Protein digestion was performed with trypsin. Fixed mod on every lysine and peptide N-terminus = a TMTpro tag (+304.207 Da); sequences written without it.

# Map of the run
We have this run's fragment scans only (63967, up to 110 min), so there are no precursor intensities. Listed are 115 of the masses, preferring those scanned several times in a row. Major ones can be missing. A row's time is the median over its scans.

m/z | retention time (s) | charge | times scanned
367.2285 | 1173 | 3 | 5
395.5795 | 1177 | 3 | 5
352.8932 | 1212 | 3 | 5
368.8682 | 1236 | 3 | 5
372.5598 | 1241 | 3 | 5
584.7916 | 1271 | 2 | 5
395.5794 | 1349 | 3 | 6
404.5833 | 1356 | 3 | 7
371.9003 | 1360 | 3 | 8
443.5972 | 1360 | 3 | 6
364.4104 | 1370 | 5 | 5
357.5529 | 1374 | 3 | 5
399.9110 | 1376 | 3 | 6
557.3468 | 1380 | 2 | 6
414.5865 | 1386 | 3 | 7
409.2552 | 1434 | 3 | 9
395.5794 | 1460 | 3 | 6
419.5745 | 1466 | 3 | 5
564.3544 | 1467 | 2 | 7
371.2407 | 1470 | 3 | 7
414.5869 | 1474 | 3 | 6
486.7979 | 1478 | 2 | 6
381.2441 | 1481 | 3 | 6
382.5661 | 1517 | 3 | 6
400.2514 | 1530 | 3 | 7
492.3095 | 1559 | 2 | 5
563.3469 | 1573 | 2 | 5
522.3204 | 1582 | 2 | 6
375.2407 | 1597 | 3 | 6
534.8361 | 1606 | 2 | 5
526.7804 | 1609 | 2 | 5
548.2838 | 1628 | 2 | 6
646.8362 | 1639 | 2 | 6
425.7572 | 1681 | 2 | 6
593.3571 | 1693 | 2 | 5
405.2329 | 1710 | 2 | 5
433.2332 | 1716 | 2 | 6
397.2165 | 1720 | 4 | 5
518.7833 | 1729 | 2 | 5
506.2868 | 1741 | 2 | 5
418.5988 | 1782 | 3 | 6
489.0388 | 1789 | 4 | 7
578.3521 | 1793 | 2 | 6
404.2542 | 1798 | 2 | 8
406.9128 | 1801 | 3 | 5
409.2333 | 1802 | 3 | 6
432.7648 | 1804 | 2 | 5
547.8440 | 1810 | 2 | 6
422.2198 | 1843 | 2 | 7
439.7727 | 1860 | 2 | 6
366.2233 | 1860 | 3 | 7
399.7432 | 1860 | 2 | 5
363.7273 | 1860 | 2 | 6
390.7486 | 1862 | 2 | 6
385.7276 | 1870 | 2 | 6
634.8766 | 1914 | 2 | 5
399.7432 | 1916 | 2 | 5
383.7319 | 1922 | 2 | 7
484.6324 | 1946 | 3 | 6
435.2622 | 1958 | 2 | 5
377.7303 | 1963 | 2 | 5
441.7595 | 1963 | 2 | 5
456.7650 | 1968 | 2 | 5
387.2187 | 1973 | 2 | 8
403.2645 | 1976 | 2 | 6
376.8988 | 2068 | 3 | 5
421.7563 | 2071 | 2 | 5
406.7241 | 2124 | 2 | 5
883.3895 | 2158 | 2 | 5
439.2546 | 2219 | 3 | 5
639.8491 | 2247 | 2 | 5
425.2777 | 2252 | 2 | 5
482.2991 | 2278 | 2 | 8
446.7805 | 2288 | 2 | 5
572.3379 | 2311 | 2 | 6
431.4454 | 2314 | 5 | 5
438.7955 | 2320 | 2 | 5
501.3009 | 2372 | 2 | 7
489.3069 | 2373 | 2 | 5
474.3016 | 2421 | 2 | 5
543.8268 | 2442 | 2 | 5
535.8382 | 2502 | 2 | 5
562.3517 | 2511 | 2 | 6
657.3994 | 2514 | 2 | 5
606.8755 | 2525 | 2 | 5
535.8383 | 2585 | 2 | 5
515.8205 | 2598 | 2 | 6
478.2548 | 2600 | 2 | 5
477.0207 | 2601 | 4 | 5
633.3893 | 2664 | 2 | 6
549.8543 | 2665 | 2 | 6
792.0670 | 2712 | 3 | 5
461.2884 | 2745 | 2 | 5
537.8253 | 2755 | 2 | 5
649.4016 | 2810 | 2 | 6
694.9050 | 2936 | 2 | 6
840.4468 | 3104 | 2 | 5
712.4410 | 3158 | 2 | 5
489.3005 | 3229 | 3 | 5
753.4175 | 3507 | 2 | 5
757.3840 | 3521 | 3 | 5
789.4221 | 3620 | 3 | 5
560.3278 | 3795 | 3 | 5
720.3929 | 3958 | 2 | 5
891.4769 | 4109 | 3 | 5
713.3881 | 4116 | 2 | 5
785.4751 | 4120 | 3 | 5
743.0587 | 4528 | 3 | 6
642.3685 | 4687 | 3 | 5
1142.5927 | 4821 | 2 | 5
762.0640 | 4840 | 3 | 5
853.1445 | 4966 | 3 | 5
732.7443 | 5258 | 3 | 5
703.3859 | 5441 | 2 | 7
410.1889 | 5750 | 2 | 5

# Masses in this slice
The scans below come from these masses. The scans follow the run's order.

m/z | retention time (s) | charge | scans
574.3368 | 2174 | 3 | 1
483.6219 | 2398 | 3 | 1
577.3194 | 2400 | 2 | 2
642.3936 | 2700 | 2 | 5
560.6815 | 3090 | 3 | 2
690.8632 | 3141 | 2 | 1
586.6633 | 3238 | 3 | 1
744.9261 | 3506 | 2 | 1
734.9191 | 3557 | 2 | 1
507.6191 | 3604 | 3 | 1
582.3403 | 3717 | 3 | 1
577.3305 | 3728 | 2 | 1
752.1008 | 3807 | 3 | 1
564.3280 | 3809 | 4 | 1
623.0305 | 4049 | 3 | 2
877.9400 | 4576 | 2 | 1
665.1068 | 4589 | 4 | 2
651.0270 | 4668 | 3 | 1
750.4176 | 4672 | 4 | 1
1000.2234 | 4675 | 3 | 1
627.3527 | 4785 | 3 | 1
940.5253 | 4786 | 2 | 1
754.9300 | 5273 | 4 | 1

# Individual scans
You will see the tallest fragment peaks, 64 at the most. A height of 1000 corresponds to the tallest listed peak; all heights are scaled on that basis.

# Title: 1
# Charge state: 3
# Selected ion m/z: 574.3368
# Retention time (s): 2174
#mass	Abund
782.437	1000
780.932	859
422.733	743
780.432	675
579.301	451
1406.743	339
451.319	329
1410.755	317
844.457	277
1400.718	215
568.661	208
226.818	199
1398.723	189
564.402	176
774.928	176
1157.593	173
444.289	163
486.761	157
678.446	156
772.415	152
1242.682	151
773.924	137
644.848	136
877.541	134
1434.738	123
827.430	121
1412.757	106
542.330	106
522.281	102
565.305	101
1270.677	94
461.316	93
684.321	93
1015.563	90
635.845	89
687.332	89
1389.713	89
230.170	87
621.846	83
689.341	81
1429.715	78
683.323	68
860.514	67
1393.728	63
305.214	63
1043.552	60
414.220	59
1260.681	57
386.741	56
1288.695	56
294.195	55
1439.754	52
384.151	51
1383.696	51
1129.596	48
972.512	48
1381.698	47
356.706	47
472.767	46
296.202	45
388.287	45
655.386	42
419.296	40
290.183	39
Marked peaks: 305.214 -> cleaved tag, 356.706 -> b4-NH3²⁺, 384.151 -> int(PNGD), 414.220 -> b5-NH3²⁺, 422.733 -> b5²⁺, 451.319 -> y1, 461.316 -> b1, 486.761 -> b6²⁺, 522.281 -> b7²⁺, 564.402 -> y2, 568.661 -> prec-NH3³⁺, 579.301 -> b8²⁺, 621.846 -> y9-H2O²⁺, 635.845 -> b9²⁺, 655.386 -> b3-NH3, 678.446 -> y3, 827.430 -> b5-NH3, 844.457 -> b5, 860.514 -> y5-NH3, 877.541 -> y5, 972.512 -> b6, 1015.563 -> a7, 1043.552 -> b7, 1129.596 -> a8, 1157.593 -> b8, 1242.682 -> y9-H2O, 1260.681 -> y9, 1270.677 -> b9
Candidate: RPNGDQANLK
Probability: 0.99

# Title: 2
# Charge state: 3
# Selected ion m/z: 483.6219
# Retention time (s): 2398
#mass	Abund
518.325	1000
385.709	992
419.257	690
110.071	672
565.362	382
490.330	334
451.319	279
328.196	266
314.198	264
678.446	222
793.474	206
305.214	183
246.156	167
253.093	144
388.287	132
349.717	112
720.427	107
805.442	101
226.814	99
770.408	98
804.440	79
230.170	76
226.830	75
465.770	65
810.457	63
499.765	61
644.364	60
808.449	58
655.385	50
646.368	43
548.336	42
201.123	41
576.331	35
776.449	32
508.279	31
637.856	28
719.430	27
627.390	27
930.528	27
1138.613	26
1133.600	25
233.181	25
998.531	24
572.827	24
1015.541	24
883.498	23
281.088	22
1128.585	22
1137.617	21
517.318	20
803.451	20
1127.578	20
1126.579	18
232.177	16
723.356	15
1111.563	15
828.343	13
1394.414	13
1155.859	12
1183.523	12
Marked peaks: 110.071 -> Imm-H, 253.093 -> int(HD), 305.214 -> cleaved tag, 328.196 -> b3²⁺, 385.709 -> b4²⁺, 419.257 -> b1, 451.319 -> y1, 465.770 -> y5²⁺, 490.330 -> a2, 518.325 -> b2, 548.336 -> y2-NH3, 565.362 -> y2, 627.390 -> a3, 655.385 -> b3, 678.446 -> y3, 770.408 -> b4, 776.449 -> y4-NH3, 793.474 -> y4, 883.498 -> b5, 930.528 -> y5
Candidate: NVHDLNK at M+1
Probability: 0.99

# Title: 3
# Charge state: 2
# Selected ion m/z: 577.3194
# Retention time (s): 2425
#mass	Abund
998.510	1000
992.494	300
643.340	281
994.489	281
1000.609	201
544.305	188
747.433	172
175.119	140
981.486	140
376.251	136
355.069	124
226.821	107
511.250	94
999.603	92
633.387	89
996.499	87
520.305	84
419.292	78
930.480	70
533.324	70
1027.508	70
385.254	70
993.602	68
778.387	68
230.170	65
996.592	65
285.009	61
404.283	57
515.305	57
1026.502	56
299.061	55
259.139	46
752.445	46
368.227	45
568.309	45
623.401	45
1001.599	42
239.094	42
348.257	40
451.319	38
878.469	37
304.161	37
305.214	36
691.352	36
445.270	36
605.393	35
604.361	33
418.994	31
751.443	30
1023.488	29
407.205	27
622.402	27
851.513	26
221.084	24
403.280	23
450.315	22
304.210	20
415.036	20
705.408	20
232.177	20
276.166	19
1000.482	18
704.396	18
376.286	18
Marked peaks: 175.119 -> y1, 259.139 -> y2-NH3, 276.166 -> y2, 305.214 -> cleaved tag, 348.257 -> a1, 376.251 -> b1, 407.205 -> y3, 445.270 -> b2-H2O, 520.305 -> b3, 568.309 -> prec-H2O²⁺, 605.393 -> a4, 633.387 -> b4, 691.352 -> y6, 747.433 -> b5, 778.387 -> y7, 878.469 -> b6
Candidate: ASGINMTR
Probability: 0.99

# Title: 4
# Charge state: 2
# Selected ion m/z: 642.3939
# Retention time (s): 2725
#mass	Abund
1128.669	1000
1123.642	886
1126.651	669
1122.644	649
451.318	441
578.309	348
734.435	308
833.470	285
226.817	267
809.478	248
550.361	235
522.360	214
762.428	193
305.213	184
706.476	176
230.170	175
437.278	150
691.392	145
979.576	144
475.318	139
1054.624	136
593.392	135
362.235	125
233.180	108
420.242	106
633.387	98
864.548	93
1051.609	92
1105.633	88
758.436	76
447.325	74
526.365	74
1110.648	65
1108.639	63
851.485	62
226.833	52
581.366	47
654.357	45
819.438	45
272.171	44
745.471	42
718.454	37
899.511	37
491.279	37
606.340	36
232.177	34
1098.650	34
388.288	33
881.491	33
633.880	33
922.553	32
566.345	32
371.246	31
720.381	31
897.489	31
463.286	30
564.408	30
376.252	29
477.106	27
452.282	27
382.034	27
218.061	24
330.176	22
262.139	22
Marked peaks: 305.213 -> cleaved tag, 362.235 -> b1, 451.318 -> y1, 463.286 -> b2, 522.360 -> y2, 578.309 -> b3, 593.392 -> y3, 633.387 -> prec-H2O²⁺, 633.880 -> prec-NH3²⁺, 691.392 -> b4, 706.476 -> y4, 734.435 -> a5, 762.428 -> b5, 833.470 -> b6, 922.553 -> y6
Candidate: GTDLAAK
Probability: 0.98

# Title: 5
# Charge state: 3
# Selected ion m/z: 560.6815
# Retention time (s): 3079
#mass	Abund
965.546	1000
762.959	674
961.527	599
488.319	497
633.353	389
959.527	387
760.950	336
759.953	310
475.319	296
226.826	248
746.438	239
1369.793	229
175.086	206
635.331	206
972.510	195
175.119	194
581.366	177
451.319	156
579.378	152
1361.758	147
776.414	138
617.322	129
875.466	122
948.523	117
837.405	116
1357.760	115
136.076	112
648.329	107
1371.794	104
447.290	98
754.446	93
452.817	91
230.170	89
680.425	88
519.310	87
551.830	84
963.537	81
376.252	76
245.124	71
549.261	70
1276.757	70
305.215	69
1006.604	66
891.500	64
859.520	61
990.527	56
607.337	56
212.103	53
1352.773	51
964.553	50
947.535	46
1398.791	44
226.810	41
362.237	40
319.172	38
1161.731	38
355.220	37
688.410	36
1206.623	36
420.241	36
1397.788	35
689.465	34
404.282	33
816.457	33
Marked peaks: 175.119 -> y1, 305.215 -> cleaved tag, 404.282 -> b1, 452.817 -> y5²⁺, 519.310 -> b2, 581.366 -> y8²⁺, 689.465 -> y3-NH3, 776.414 -> b5, 1161.731 -> y8, 1276.757 -> y9
Candidate: VDGAEVVVKR
Probability: 0.90
Likely interfering peptide: GIPHPNIVTESGR (3+), giving 319.172 -> y3, 475.319 -> b2, 549.261 -> y5, 648.329 -> y6, 972.510 -> y9, 1206.623 -> y11

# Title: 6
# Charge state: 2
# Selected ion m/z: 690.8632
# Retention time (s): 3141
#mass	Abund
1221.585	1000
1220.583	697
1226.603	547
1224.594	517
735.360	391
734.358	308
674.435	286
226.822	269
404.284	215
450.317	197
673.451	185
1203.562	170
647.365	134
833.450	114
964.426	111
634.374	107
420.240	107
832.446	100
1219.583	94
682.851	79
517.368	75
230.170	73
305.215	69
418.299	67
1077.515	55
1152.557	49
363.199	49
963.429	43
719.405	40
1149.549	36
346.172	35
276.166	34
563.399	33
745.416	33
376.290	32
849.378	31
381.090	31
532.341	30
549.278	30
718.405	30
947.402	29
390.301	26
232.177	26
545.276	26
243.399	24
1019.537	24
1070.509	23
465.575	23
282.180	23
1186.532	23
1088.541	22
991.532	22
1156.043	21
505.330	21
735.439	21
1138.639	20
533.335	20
Marked peaks: 276.166 -> y2, 305.215 -> cleaved tag, 346.172 -> y3-NH3, 363.199 -> y3, 390.301 -> a1, 418.299 -> b1, 532.341 -> b2, 549.278 -> y4, 647.365 -> b3, 718.405 -> b4, 734.358 -> y6, 832.446 -> b5, 849.378 -> y7, 963.429 -> y8, 1088.541 -> b7-NH3
Candidate: LNDANWSTR
Probability: 0.90

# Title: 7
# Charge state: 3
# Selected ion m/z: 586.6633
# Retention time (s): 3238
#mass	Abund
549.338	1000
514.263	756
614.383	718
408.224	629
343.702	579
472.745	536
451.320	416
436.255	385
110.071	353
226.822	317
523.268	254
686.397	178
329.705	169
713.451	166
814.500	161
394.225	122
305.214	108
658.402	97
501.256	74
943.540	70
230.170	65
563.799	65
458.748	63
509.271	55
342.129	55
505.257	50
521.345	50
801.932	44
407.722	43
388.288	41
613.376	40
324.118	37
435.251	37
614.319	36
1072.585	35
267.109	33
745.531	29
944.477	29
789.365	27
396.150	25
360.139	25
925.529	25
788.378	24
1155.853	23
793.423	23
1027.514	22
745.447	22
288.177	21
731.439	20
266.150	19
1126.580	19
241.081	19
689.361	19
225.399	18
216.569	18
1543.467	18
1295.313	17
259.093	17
Marked peaks: 110.071 -> Imm-H, 241.081 -> int(EE-H2O), 259.093 -> int(EE), 267.109 -> int(HE), 305.214 -> cleaved tag, 342.129 -> int(EET-H2O), 343.702 -> b3²⁺, 360.139 -> int(EET), 396.150 -> int(HEE), 408.224 -> b4²⁺, 436.255 -> b1, 451.320 -> y1, 472.745 -> b5²⁺, 514.263 -> b6-H2O²⁺, 521.345 -> a2, 523.268 -> b6²⁺, 549.338 -> b2, 563.799 -> b7-H2O²⁺, 614.383 -> y2, 658.402 -> a3, 686.397 -> b3, 713.451 -> y3, 814.500 -> y4, 925.529 -> y5-H2O, 943.540 -> y5, 944.477 -> b5, 1027.514 -> b6-H2O, 1072.585 -> y6, 1126.580 -> b7-H2O
Candidate: MLHEETVYK
Probability: 0.99

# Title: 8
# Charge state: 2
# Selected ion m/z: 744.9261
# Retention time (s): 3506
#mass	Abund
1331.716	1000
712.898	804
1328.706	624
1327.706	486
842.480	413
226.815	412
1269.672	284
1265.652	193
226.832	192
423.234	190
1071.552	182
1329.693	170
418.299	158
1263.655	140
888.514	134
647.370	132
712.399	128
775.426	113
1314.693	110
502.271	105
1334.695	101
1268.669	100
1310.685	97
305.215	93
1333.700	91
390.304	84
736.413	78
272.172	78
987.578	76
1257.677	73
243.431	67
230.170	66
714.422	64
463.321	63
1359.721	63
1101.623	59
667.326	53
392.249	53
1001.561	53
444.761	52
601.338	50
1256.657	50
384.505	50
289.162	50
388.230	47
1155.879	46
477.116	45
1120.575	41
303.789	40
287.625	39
Marked peaks: 289.162 -> y3, 305.215 -> cleaved tag, 388.230 -> y4, 390.304 -> a1, 418.299 -> b1, 502.271 -> y5, 601.338 -> y6, 647.370 -> b3, 714.422 -> y7, 736.413 -> prec-NH3²⁺, 775.426 -> b4, 842.480 -> y8, 888.514 -> b5, 987.578 -> b6, 1071.552 -> y10, 1101.623 -> b7
Candidate: INDQLVNVGGR
Probability: 0.99

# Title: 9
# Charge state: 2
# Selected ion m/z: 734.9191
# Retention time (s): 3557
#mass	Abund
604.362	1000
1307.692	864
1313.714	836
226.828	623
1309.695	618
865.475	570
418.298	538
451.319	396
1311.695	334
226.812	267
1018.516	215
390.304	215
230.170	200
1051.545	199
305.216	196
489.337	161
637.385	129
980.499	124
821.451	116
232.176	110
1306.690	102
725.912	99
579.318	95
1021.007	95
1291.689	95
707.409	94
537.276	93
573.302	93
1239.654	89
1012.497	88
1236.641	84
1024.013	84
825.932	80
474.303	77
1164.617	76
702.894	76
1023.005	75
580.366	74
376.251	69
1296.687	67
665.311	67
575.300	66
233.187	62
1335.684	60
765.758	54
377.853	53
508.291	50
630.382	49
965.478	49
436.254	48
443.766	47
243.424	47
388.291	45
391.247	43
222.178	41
Marked peaks: 305.216 -> cleaved tag, 390.304 -> a1, 418.298 -> b1, 451.319 -> y1, 489.337 -> b2, 580.366 -> y2, 604.362 -> b3, 637.385 -> y3, 725.912 -> prec-H2O²⁺, 865.475 -> y5, 980.499 -> y6, 1018.516 -> b7, 1051.545 -> y7
Candidate: LADMPGEK
Probability: 0.98

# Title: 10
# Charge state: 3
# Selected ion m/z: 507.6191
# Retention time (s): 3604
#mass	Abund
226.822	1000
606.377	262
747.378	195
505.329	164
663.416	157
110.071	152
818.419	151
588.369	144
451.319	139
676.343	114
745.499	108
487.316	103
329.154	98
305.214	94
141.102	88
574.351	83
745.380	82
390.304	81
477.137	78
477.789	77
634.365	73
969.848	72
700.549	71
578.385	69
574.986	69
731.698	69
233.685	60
Marked peaks: 305.214 -> cleaved tag, 390.304 -> a1, 487.316 -> b2-H2O, 505.329 -> b2, 578.385 -> a3, 588.369 -> b3-H2O, 606.377 -> b3, 676.343 -> y5, 747.378 -> y6, 818.419 -> y7
Candidate: LSTPAAQEMIR
Probability: 0.99

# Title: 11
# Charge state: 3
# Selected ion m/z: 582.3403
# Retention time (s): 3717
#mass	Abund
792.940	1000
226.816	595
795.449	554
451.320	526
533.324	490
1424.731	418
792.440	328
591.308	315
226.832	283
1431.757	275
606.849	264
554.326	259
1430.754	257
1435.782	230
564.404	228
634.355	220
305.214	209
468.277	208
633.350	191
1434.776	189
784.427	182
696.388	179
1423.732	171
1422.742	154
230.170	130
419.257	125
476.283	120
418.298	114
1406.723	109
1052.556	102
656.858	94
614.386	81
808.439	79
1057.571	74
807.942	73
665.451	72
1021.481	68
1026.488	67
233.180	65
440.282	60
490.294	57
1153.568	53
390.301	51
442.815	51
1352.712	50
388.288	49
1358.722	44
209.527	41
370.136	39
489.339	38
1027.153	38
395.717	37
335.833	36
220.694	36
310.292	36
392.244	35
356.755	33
Marked peaks: 305.214 -> cleaved tag, 390.301 -> a1, 418.298 -> b1, 451.320 -> y1, 476.283 -> b5²⁺, 533.324 -> b2, 564.404 -> y2, 591.308 -> b7²⁺, 606.849 -> y7²⁺, 696.388 -> b3, 795.449 -> b4
Candidate: LDYVRDDIK
Probability: 0.95

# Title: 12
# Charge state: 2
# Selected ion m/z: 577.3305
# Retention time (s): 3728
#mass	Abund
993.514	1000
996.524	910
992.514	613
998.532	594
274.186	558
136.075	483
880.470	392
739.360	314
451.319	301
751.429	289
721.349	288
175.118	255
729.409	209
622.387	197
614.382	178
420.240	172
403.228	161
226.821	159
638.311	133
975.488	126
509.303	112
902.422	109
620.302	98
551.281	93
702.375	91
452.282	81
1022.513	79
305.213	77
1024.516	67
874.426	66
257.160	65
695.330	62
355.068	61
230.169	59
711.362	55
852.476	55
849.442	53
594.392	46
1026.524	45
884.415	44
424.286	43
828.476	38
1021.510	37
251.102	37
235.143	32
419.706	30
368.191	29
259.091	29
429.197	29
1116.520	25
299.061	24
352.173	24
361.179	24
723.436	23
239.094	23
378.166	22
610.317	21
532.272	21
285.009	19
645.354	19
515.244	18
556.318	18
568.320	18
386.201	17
Marked peaks: 175.118 -> y1, 257.160 -> y2-NH3, 274.186 -> y2, 305.213 -> cleaved tag, 386.201 -> y3-NH3, 403.228 -> y3, 424.286 -> a1, 429.197 -> int(GLEE), 452.282 -> b1, 509.303 -> b2, 515.244 -> y4-NH3, 532.272 -> y4, 568.320 -> prec-H2O²⁺, 594.392 -> a3, 622.387 -> b3, 645.354 -> y5, 702.375 -> y6, 723.436 -> a4, 751.429 -> b4, 852.476 -> a5, 880.470 -> b5
Candidate: FGLEEVR
Probability: 0.99

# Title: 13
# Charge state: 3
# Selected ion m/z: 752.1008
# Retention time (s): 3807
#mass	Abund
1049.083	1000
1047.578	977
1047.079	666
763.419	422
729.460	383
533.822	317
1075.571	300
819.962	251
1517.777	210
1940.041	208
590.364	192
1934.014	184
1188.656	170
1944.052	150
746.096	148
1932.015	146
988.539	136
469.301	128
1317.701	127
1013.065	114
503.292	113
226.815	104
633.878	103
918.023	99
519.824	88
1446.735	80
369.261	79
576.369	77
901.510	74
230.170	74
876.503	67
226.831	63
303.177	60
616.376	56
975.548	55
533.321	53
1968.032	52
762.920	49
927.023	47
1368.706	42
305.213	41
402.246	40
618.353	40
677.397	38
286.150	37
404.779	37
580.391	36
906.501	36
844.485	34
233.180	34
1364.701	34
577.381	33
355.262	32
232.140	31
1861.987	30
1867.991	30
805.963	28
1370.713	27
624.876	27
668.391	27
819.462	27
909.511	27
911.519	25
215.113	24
Marked peaks: 215.113 -> y2-NH3, 232.140 -> y2, 286.150 -> y3-NH3, 303.177 -> y3, 305.213 -> cleaved tag, 369.261 -> b1²⁺, 402.246 -> y4, 404.779 -> b2²⁺, 469.301 -> b3²⁺, 503.292 -> y5, 533.822 -> b4²⁺, 590.364 -> b5²⁺, 616.376 -> y6, 624.876 -> b6-H2O²⁺, 633.878 -> b6²⁺, 668.391 -> b7-H2O²⁺, 677.397 -> b7²⁺, 729.460 -> y7, 746.096 -> prec-H2O³⁺, 763.419 -> b9²⁺, 819.962 -> b10²⁺, 844.485 -> y8, 876.503 -> b11²⁺, 901.510 -> y9, 918.023 -> b12-H2O²⁺, 927.023 -> b12²⁺, 988.539 -> y10, 1075.571 -> y11, 1188.656 -> y12, 1317.701 -> y13, 1446.735 -> y14, 1517.777 -> y15
Candidate: KAEEISSGDLITVAGR
Probability: 0.99

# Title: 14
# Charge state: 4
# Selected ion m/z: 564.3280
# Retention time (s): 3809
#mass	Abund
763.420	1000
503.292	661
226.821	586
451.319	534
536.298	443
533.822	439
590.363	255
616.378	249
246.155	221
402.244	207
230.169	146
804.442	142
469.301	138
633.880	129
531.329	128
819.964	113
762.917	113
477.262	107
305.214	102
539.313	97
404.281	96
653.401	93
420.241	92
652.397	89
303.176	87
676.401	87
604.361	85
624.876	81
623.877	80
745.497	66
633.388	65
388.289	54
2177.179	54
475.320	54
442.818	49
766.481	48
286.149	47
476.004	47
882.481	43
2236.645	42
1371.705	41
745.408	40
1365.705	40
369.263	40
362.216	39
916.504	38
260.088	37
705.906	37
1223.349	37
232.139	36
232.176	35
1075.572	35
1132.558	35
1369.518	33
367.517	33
The same neutral mass as scan 13, in a different charge state and at about the same time. Recurring here: that scan's b9²⁺, b10²⁺, y2, y3, y4, y5, y6 and y11.
Marked peaks: 232.139 -> y2, 260.088 -> int(SGD), 286.149 -> y3-NH3, 303.176 -> y3, 305.214 -> cleaved tag, 369.263 -> b1²⁺, 402.244 -> y4, 469.301 -> b3²⁺, 503.292 -> y5, 533.822 -> b4²⁺, 590.363 -> b5²⁺, 616.378 -> y6, 624.876 -> b6-H2O²⁺, 633.880 -> b6²⁺, 705.906 -> b8²⁺, 763.420 -> b9²⁺, 819.964 -> b10²⁺, 1075.572 -> y11
Candidate: KAEEISSGDLITVAGR
Probability: 0.99

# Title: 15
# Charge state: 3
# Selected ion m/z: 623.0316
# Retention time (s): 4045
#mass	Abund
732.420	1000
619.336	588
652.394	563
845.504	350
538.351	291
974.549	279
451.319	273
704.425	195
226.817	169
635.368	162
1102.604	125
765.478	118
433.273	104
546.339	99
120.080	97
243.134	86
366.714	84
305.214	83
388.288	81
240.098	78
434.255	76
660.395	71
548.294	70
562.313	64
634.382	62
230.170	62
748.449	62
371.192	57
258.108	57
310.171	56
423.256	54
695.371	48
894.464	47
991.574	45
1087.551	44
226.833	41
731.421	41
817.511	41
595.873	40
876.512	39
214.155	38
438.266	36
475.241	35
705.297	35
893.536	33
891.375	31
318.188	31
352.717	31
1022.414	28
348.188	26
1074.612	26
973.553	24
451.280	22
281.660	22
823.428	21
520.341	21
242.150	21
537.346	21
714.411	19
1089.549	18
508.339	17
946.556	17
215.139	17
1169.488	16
Marked peaks: 214.155 -> int(QI-CO), 215.139 -> int(LE-CO), 240.098 -> int(EQ-H2O), 242.150 -> int(QI), 243.134 -> int(LE), 258.108 -> int(EQ), 305.214 -> cleaved tag, 318.188 -> y3-NH3²⁺, 371.192 -> int(LEQ), 434.255 -> b1, 438.266 -> y5-H2O²⁺, 451.319 -> y1, 520.341 -> y2-H2O, 538.351 -> y2, 562.313 -> b2, 619.336 -> b3, 634.382 -> y3-H2O, 635.368 -> y3-NH3, 652.394 -> y3, 704.425 -> a4, 714.411 -> b4-H2O, 732.420 -> b4, 748.449 -> y4-NH3, 765.478 -> y4, 817.511 -> a5, 845.504 -> b5, 876.512 -> y5-NH3, 893.536 -> y5, 946.556 -> a6, 974.549 -> b6, 1074.612 -> a7, 1102.604 -> b7
Candidate: EQGLLEQINSK
Probability: 0.99

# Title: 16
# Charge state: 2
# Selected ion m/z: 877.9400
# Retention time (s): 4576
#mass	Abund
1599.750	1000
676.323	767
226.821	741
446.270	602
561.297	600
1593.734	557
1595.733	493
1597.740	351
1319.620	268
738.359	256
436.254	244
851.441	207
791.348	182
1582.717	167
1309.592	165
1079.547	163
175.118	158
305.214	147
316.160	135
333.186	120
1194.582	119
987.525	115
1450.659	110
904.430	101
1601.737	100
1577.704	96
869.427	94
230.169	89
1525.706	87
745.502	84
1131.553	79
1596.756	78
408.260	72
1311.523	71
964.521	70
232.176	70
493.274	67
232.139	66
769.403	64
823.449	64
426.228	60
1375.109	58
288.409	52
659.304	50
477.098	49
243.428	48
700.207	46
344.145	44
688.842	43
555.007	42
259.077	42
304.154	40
Marked peaks: 175.118 -> y1, 232.139 -> y2, 305.214 -> cleaved tag, 316.160 -> y3-NH3, 333.186 -> y3, 344.145 -> int(IN[+0.9840]D), 408.260 -> a1, 436.254 -> b1, 446.270 -> y4, 493.274 -> b2, 561.297 -> y5, 659.304 -> y6-NH3, 676.323 -> y6, 738.359 -> b4, 791.348 -> y7, 823.449 -> a5, 851.441 -> b5, 869.427 -> prec-NH3²⁺, 904.430 -> y8, 964.521 -> b6, 1079.547 -> b7, 1131.553 -> y10, 1194.582 -> b8, 1309.592 -> b9, 1319.620 -> y12
Candidate: MGMNIIN[+0.9840]DDITGR
Probability: 0.99

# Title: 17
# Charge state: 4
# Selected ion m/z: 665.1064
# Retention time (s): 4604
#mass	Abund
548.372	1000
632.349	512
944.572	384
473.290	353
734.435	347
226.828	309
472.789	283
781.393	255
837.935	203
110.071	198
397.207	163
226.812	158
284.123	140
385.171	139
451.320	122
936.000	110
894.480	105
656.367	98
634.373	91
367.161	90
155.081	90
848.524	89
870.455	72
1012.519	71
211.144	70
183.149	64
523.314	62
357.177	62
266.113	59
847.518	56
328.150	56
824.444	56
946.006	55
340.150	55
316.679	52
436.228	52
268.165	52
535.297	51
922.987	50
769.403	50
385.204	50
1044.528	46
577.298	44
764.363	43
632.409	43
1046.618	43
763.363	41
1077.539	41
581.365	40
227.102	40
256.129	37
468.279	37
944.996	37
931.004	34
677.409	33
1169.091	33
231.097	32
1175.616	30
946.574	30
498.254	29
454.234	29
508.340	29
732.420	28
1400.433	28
Marked peaks: 110.071 -> Imm-H, 316.679 -> y5²⁺, 385.204 -> y6²⁺, 436.228 -> y3, 535.297 -> y4, 632.349 -> y5, 634.373 -> b3, 769.403 -> y6, 781.393 -> b11²⁺, 837.935 -> b12²⁺, 870.455 -> y7, 894.480 -> b13²⁺, 936.000 -> b14-H2O²⁺, 944.996 -> b14²⁺, 1012.519 -> y17²⁺
Candidate: SIQ[+0.9840]PAMLRDDEILTHPVFNR
Probability: 0.85
Alternatives: anything else (prob. 0.15)

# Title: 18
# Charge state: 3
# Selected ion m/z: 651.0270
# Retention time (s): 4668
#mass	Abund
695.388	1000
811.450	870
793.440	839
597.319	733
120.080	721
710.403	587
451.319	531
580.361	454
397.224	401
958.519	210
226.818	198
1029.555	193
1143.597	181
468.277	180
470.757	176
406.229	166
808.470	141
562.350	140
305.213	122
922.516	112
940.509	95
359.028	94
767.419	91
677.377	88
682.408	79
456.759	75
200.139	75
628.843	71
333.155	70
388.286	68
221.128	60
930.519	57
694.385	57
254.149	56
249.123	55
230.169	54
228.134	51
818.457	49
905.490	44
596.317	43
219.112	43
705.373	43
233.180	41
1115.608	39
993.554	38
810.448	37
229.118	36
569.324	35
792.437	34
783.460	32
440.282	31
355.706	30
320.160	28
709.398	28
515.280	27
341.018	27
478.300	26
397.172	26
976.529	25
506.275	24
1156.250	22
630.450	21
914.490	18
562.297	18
Marked peaks: 120.080 -> Imm-F, 200.139 -> int(NI-CO), 219.112 -> int(FA), 221.128 -> int(TF-CO), 228.134 -> int(NI), 229.118 -> int(ID), 249.123 -> int(TF), 305.213 -> cleaved tag, 320.160 -> int(TFA), 333.155 -> int(FAN), 440.282 -> a1, 451.319 -> y1, 468.277 -> b1, 562.297 -> y7-NH3²⁺, 562.350 -> y2-H2O, 569.324 -> a2, 580.361 -> y2, 597.319 -> b2, 677.377 -> y3-H2O, 682.408 -> a3, 695.388 -> y3, 710.403 -> b3, 783.460 -> a4, 793.440 -> b4-H2O, 808.470 -> y4, 811.450 -> b4, 905.490 -> y5-NH3, 922.516 -> y5, 930.519 -> a5, 940.509 -> b5-H2O, 958.519 -> b5, 976.529 -> y6-NH3, 993.554 -> y6, 1029.555 -> b6, 1115.608 -> a7, 1143.597 -> b7
Candidate: YEITFANIDEK
Probability: 0.99

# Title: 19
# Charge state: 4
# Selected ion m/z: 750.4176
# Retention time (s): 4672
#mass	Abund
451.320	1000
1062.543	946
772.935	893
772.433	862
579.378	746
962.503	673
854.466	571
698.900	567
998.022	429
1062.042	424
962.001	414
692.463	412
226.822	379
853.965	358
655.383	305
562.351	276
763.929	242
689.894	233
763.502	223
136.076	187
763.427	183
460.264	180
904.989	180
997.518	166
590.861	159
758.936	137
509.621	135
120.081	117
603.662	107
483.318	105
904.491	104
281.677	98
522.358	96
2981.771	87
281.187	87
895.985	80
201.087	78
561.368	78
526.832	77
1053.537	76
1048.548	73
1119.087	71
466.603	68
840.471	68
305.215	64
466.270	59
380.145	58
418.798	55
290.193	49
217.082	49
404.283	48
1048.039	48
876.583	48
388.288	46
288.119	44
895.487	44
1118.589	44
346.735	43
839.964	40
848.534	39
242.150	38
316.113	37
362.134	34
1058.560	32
Marked peaks: 120.081 -> Imm-F, 136.076 -> Imm-Y, 201.087 -> int(AE), 217.082 -> int(ES), 242.150 -> int(LQ), 281.677 -> y2-NH3²⁺, 288.119 -> int(TDA), 290.193 -> y2²⁺, 305.215 -> cleaved tag, 316.113 -> int(DAE), 346.735 -> y3²⁺, 362.134 -> int(YTD-H2O), 380.145 -> int(YTD), 404.283 -> b1, 418.798 -> b2²⁺, 451.320 -> y1, 483.318 -> b3²⁺, 526.832 -> b4²⁺, 561.368 -> y2-H2O, 562.351 -> y2-NH3, 579.378 -> y2, 590.861 -> b5²⁺, 655.383 -> b6²⁺, 689.894 -> b7-H2O²⁺, 692.463 -> y3, 698.900 -> b7²⁺, 763.427 -> b8-H2O²⁺, 763.502 -> y4, 763.929 -> b8-H2O²⁺+i, 772.433 -> b8²⁺, 772.935 -> b8²⁺+i, 853.965 -> b9²⁺, 854.466 -> b9²⁺+i, 876.583 -> y5, 895.487 -> b10-H2O²⁺, 895.985 -> b10-H2O²⁺+i, 904.491 -> b10²⁺, 904.989 -> b10²⁺+i, 962.001 -> b11²⁺, 962.503 -> b11²⁺+i, 997.518 -> b12²⁺, 1053.537 -> b13-NH3²⁺, 1062.042 -> b13²⁺, 1062.543 -> b13²⁺+i, 1118.589 -> b14²⁺, 1119.087 -> b14²⁺+i
Candidate: VKESQESFYTDAELALQK
Probability: 0.99

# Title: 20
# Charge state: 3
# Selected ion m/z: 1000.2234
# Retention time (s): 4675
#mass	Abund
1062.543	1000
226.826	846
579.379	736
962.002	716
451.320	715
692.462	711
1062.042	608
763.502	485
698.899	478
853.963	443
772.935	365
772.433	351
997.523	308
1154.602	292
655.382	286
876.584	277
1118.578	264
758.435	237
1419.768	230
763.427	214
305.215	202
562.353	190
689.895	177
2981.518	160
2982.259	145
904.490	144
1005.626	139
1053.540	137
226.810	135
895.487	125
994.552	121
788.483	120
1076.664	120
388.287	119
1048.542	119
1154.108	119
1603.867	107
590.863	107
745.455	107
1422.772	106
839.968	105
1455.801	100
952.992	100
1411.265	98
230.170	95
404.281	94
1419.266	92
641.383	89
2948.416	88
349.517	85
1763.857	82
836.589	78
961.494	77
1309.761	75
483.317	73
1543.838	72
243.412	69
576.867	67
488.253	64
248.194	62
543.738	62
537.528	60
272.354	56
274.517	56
The same neutral mass as scan 19, in a different charge state and at about the same time. The peaks in common include scan 19's b12²⁺, b13²⁺, b14²⁺, y1, y2, y3, y4 and y5.
Marked peaks: 305.215 -> cleaved tag, 404.281 -> b1, 451.320 -> y1, 483.317 -> b3²⁺, 562.353 -> y2-NH3, 579.379 -> y2, 590.863 -> b5²⁺, 655.382 -> b6²⁺, 689.895 -> b7-H2O²⁺, 692.462 -> y3, 698.899 -> b7²⁺, 763.427 -> b8-H2O²⁺, 763.502 -> y4, 772.433 -> b8²⁺, 772.935 -> b8²⁺+i, 836.589 -> b2, 853.963 -> b9²⁺, 876.584 -> y5, 895.487 -> b10-H2O²⁺, 904.490 -> b10²⁺, 952.992 -> b11-H2O²⁺, 962.002 -> b11²⁺, 994.552 -> prec-NH3³⁺, 997.523 -> b12²⁺, 1005.626 -> y6, 1062.042 -> b13²⁺, 1062.543 -> b13²⁺+i, 1076.664 -> y7, 1118.578 -> b14²⁺, 1154.108 -> b15²⁺, 1154.602 -> b15²⁺+i, 1309.761 -> b6, 1455.801 -> y10
Candidate: VKESQESFYTDAELALQK
Probability: 0.99

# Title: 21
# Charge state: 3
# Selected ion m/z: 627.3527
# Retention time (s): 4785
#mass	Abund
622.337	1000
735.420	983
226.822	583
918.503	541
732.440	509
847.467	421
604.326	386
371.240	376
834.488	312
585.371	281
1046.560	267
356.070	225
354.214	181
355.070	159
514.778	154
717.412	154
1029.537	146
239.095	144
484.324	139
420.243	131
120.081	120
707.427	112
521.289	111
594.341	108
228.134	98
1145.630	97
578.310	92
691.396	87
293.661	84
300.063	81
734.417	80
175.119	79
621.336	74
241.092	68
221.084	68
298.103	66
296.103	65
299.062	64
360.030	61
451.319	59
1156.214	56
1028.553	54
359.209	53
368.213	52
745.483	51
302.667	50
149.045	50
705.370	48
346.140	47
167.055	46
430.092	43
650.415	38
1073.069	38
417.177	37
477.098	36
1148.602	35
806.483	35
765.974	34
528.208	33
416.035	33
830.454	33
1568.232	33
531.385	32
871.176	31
Marked peaks: 120.081 -> Imm-F, 175.119 -> y1, 228.134 -> int(VQ), 354.214 -> y3-NH3, 371.240 -> y3, 420.243 -> b1, 484.324 -> y4, 514.778 -> y9-H2O²⁺, 521.289 -> b2, 585.371 -> y5, 594.341 -> a3, 604.326 -> b3-H2O, 622.337 -> b3, 707.427 -> a4, 717.412 -> b4-H2O, 732.440 -> y6, 735.420 -> b4, 834.488 -> b5, 847.467 -> y7, 918.503 -> y8, 1028.553 -> y9-H2O, 1029.537 -> y9-NH3, 1046.560 -> y9, 1145.630 -> y10, 1148.602 -> b8
Candidate: DTTIVQADFTLPVR
Probability: 0.99

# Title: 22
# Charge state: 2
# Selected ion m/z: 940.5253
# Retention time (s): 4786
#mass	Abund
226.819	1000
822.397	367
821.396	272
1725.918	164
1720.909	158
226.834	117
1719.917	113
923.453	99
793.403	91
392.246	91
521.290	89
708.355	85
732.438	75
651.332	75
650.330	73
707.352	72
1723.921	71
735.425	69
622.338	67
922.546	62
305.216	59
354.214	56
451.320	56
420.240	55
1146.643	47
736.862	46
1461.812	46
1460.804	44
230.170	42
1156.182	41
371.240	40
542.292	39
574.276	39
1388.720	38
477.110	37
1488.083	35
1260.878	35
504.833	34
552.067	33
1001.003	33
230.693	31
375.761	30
Same neutral mass as scan 21, at another charge and at about the same time. The peaks in common include that scan's b1, b2, b3, b4, y3 and y6.
Marked peaks: 305.216 -> cleaved tag, 354.214 -> y3-NH3, 371.240 -> y3, 392.246 -> a1, 420.240 -> b1, 521.290 -> b2, 622.338 -> b3, 732.438 -> y6, 735.425 -> b4, 1460.804 -> y13, 1461.812 -> y13+i
Candidate: DTTIVQADFTLPVR
Probability: 0.90

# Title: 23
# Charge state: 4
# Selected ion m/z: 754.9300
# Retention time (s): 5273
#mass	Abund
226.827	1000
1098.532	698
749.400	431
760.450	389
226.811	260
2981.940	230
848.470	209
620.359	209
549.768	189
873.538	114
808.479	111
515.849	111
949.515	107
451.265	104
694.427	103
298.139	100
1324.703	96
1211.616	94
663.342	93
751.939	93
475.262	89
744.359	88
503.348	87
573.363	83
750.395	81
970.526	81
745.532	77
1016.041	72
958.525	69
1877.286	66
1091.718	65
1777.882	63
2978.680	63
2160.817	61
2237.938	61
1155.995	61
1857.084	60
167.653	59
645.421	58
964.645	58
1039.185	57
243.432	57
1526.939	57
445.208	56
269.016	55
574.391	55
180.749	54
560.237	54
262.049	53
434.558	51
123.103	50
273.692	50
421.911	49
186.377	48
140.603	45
Marked peaks: 503.348 -> b2, 515.849 -> y3²⁺, 573.363 -> y4²⁺, 574.391 -> b3, 645.421 -> b4, 694.427 -> y6²⁺, 751.939 -> y7²⁺, 760.450 -> b5, 808.479 -> y8²⁺, 873.538 -> b6, 949.515 -> y11-H2O²⁺, 958.525 -> y11²⁺, 1016.041 -> y12²⁺
Candidate: VVAADILDNGELDLEDFKK
Probability: 0.99
Likely interfering peptide: SIDEVTPAEFDALLLPGGHSPDYLR (4+), giving 451.265 -> y3, 620.359 -> b3, 663.342 -> y5, 749.400 -> b4, 848.470 -> b5, 1098.532 -> y10, 1211.616 -> y11, 1324.703 -> y12

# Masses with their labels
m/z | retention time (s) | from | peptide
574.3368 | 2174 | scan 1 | RPNGDQANLK
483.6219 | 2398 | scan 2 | NVHDLNK at M+1
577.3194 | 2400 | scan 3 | ASGINMTR
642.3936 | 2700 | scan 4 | GTDLAAK
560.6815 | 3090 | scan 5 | VDGAEVVVKR
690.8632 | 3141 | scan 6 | LNDANWSTR
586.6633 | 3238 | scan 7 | MLHEETVYK
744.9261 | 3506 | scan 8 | INDQLVNVGGR
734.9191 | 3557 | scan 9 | LADMPGEK
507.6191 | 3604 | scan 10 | LSTPAAQEMIR
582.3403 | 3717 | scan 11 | LDYVRDDIK
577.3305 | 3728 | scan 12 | FGLEEVR
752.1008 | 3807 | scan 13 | KAEEISSGDLITVAGR
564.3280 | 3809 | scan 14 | KAEEISSGDLITVAGR
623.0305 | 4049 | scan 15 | EQGLLEQINSK
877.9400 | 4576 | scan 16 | MGMNIIN[+0.9840]DDITGR
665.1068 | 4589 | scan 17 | SIQ[+0.9840]PAMLRDDEILTHPVFNR
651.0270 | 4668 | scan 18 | YEITFANIDEK
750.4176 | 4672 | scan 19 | VKESQESFYTDAELALQK
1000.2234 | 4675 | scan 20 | VKESQESFYTDAELALQK
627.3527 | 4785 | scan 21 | DTTIVQADFTLPVR
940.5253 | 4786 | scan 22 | DTTIVQADFTLPVR
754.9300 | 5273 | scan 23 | VVAADILDNGELDLEDFKK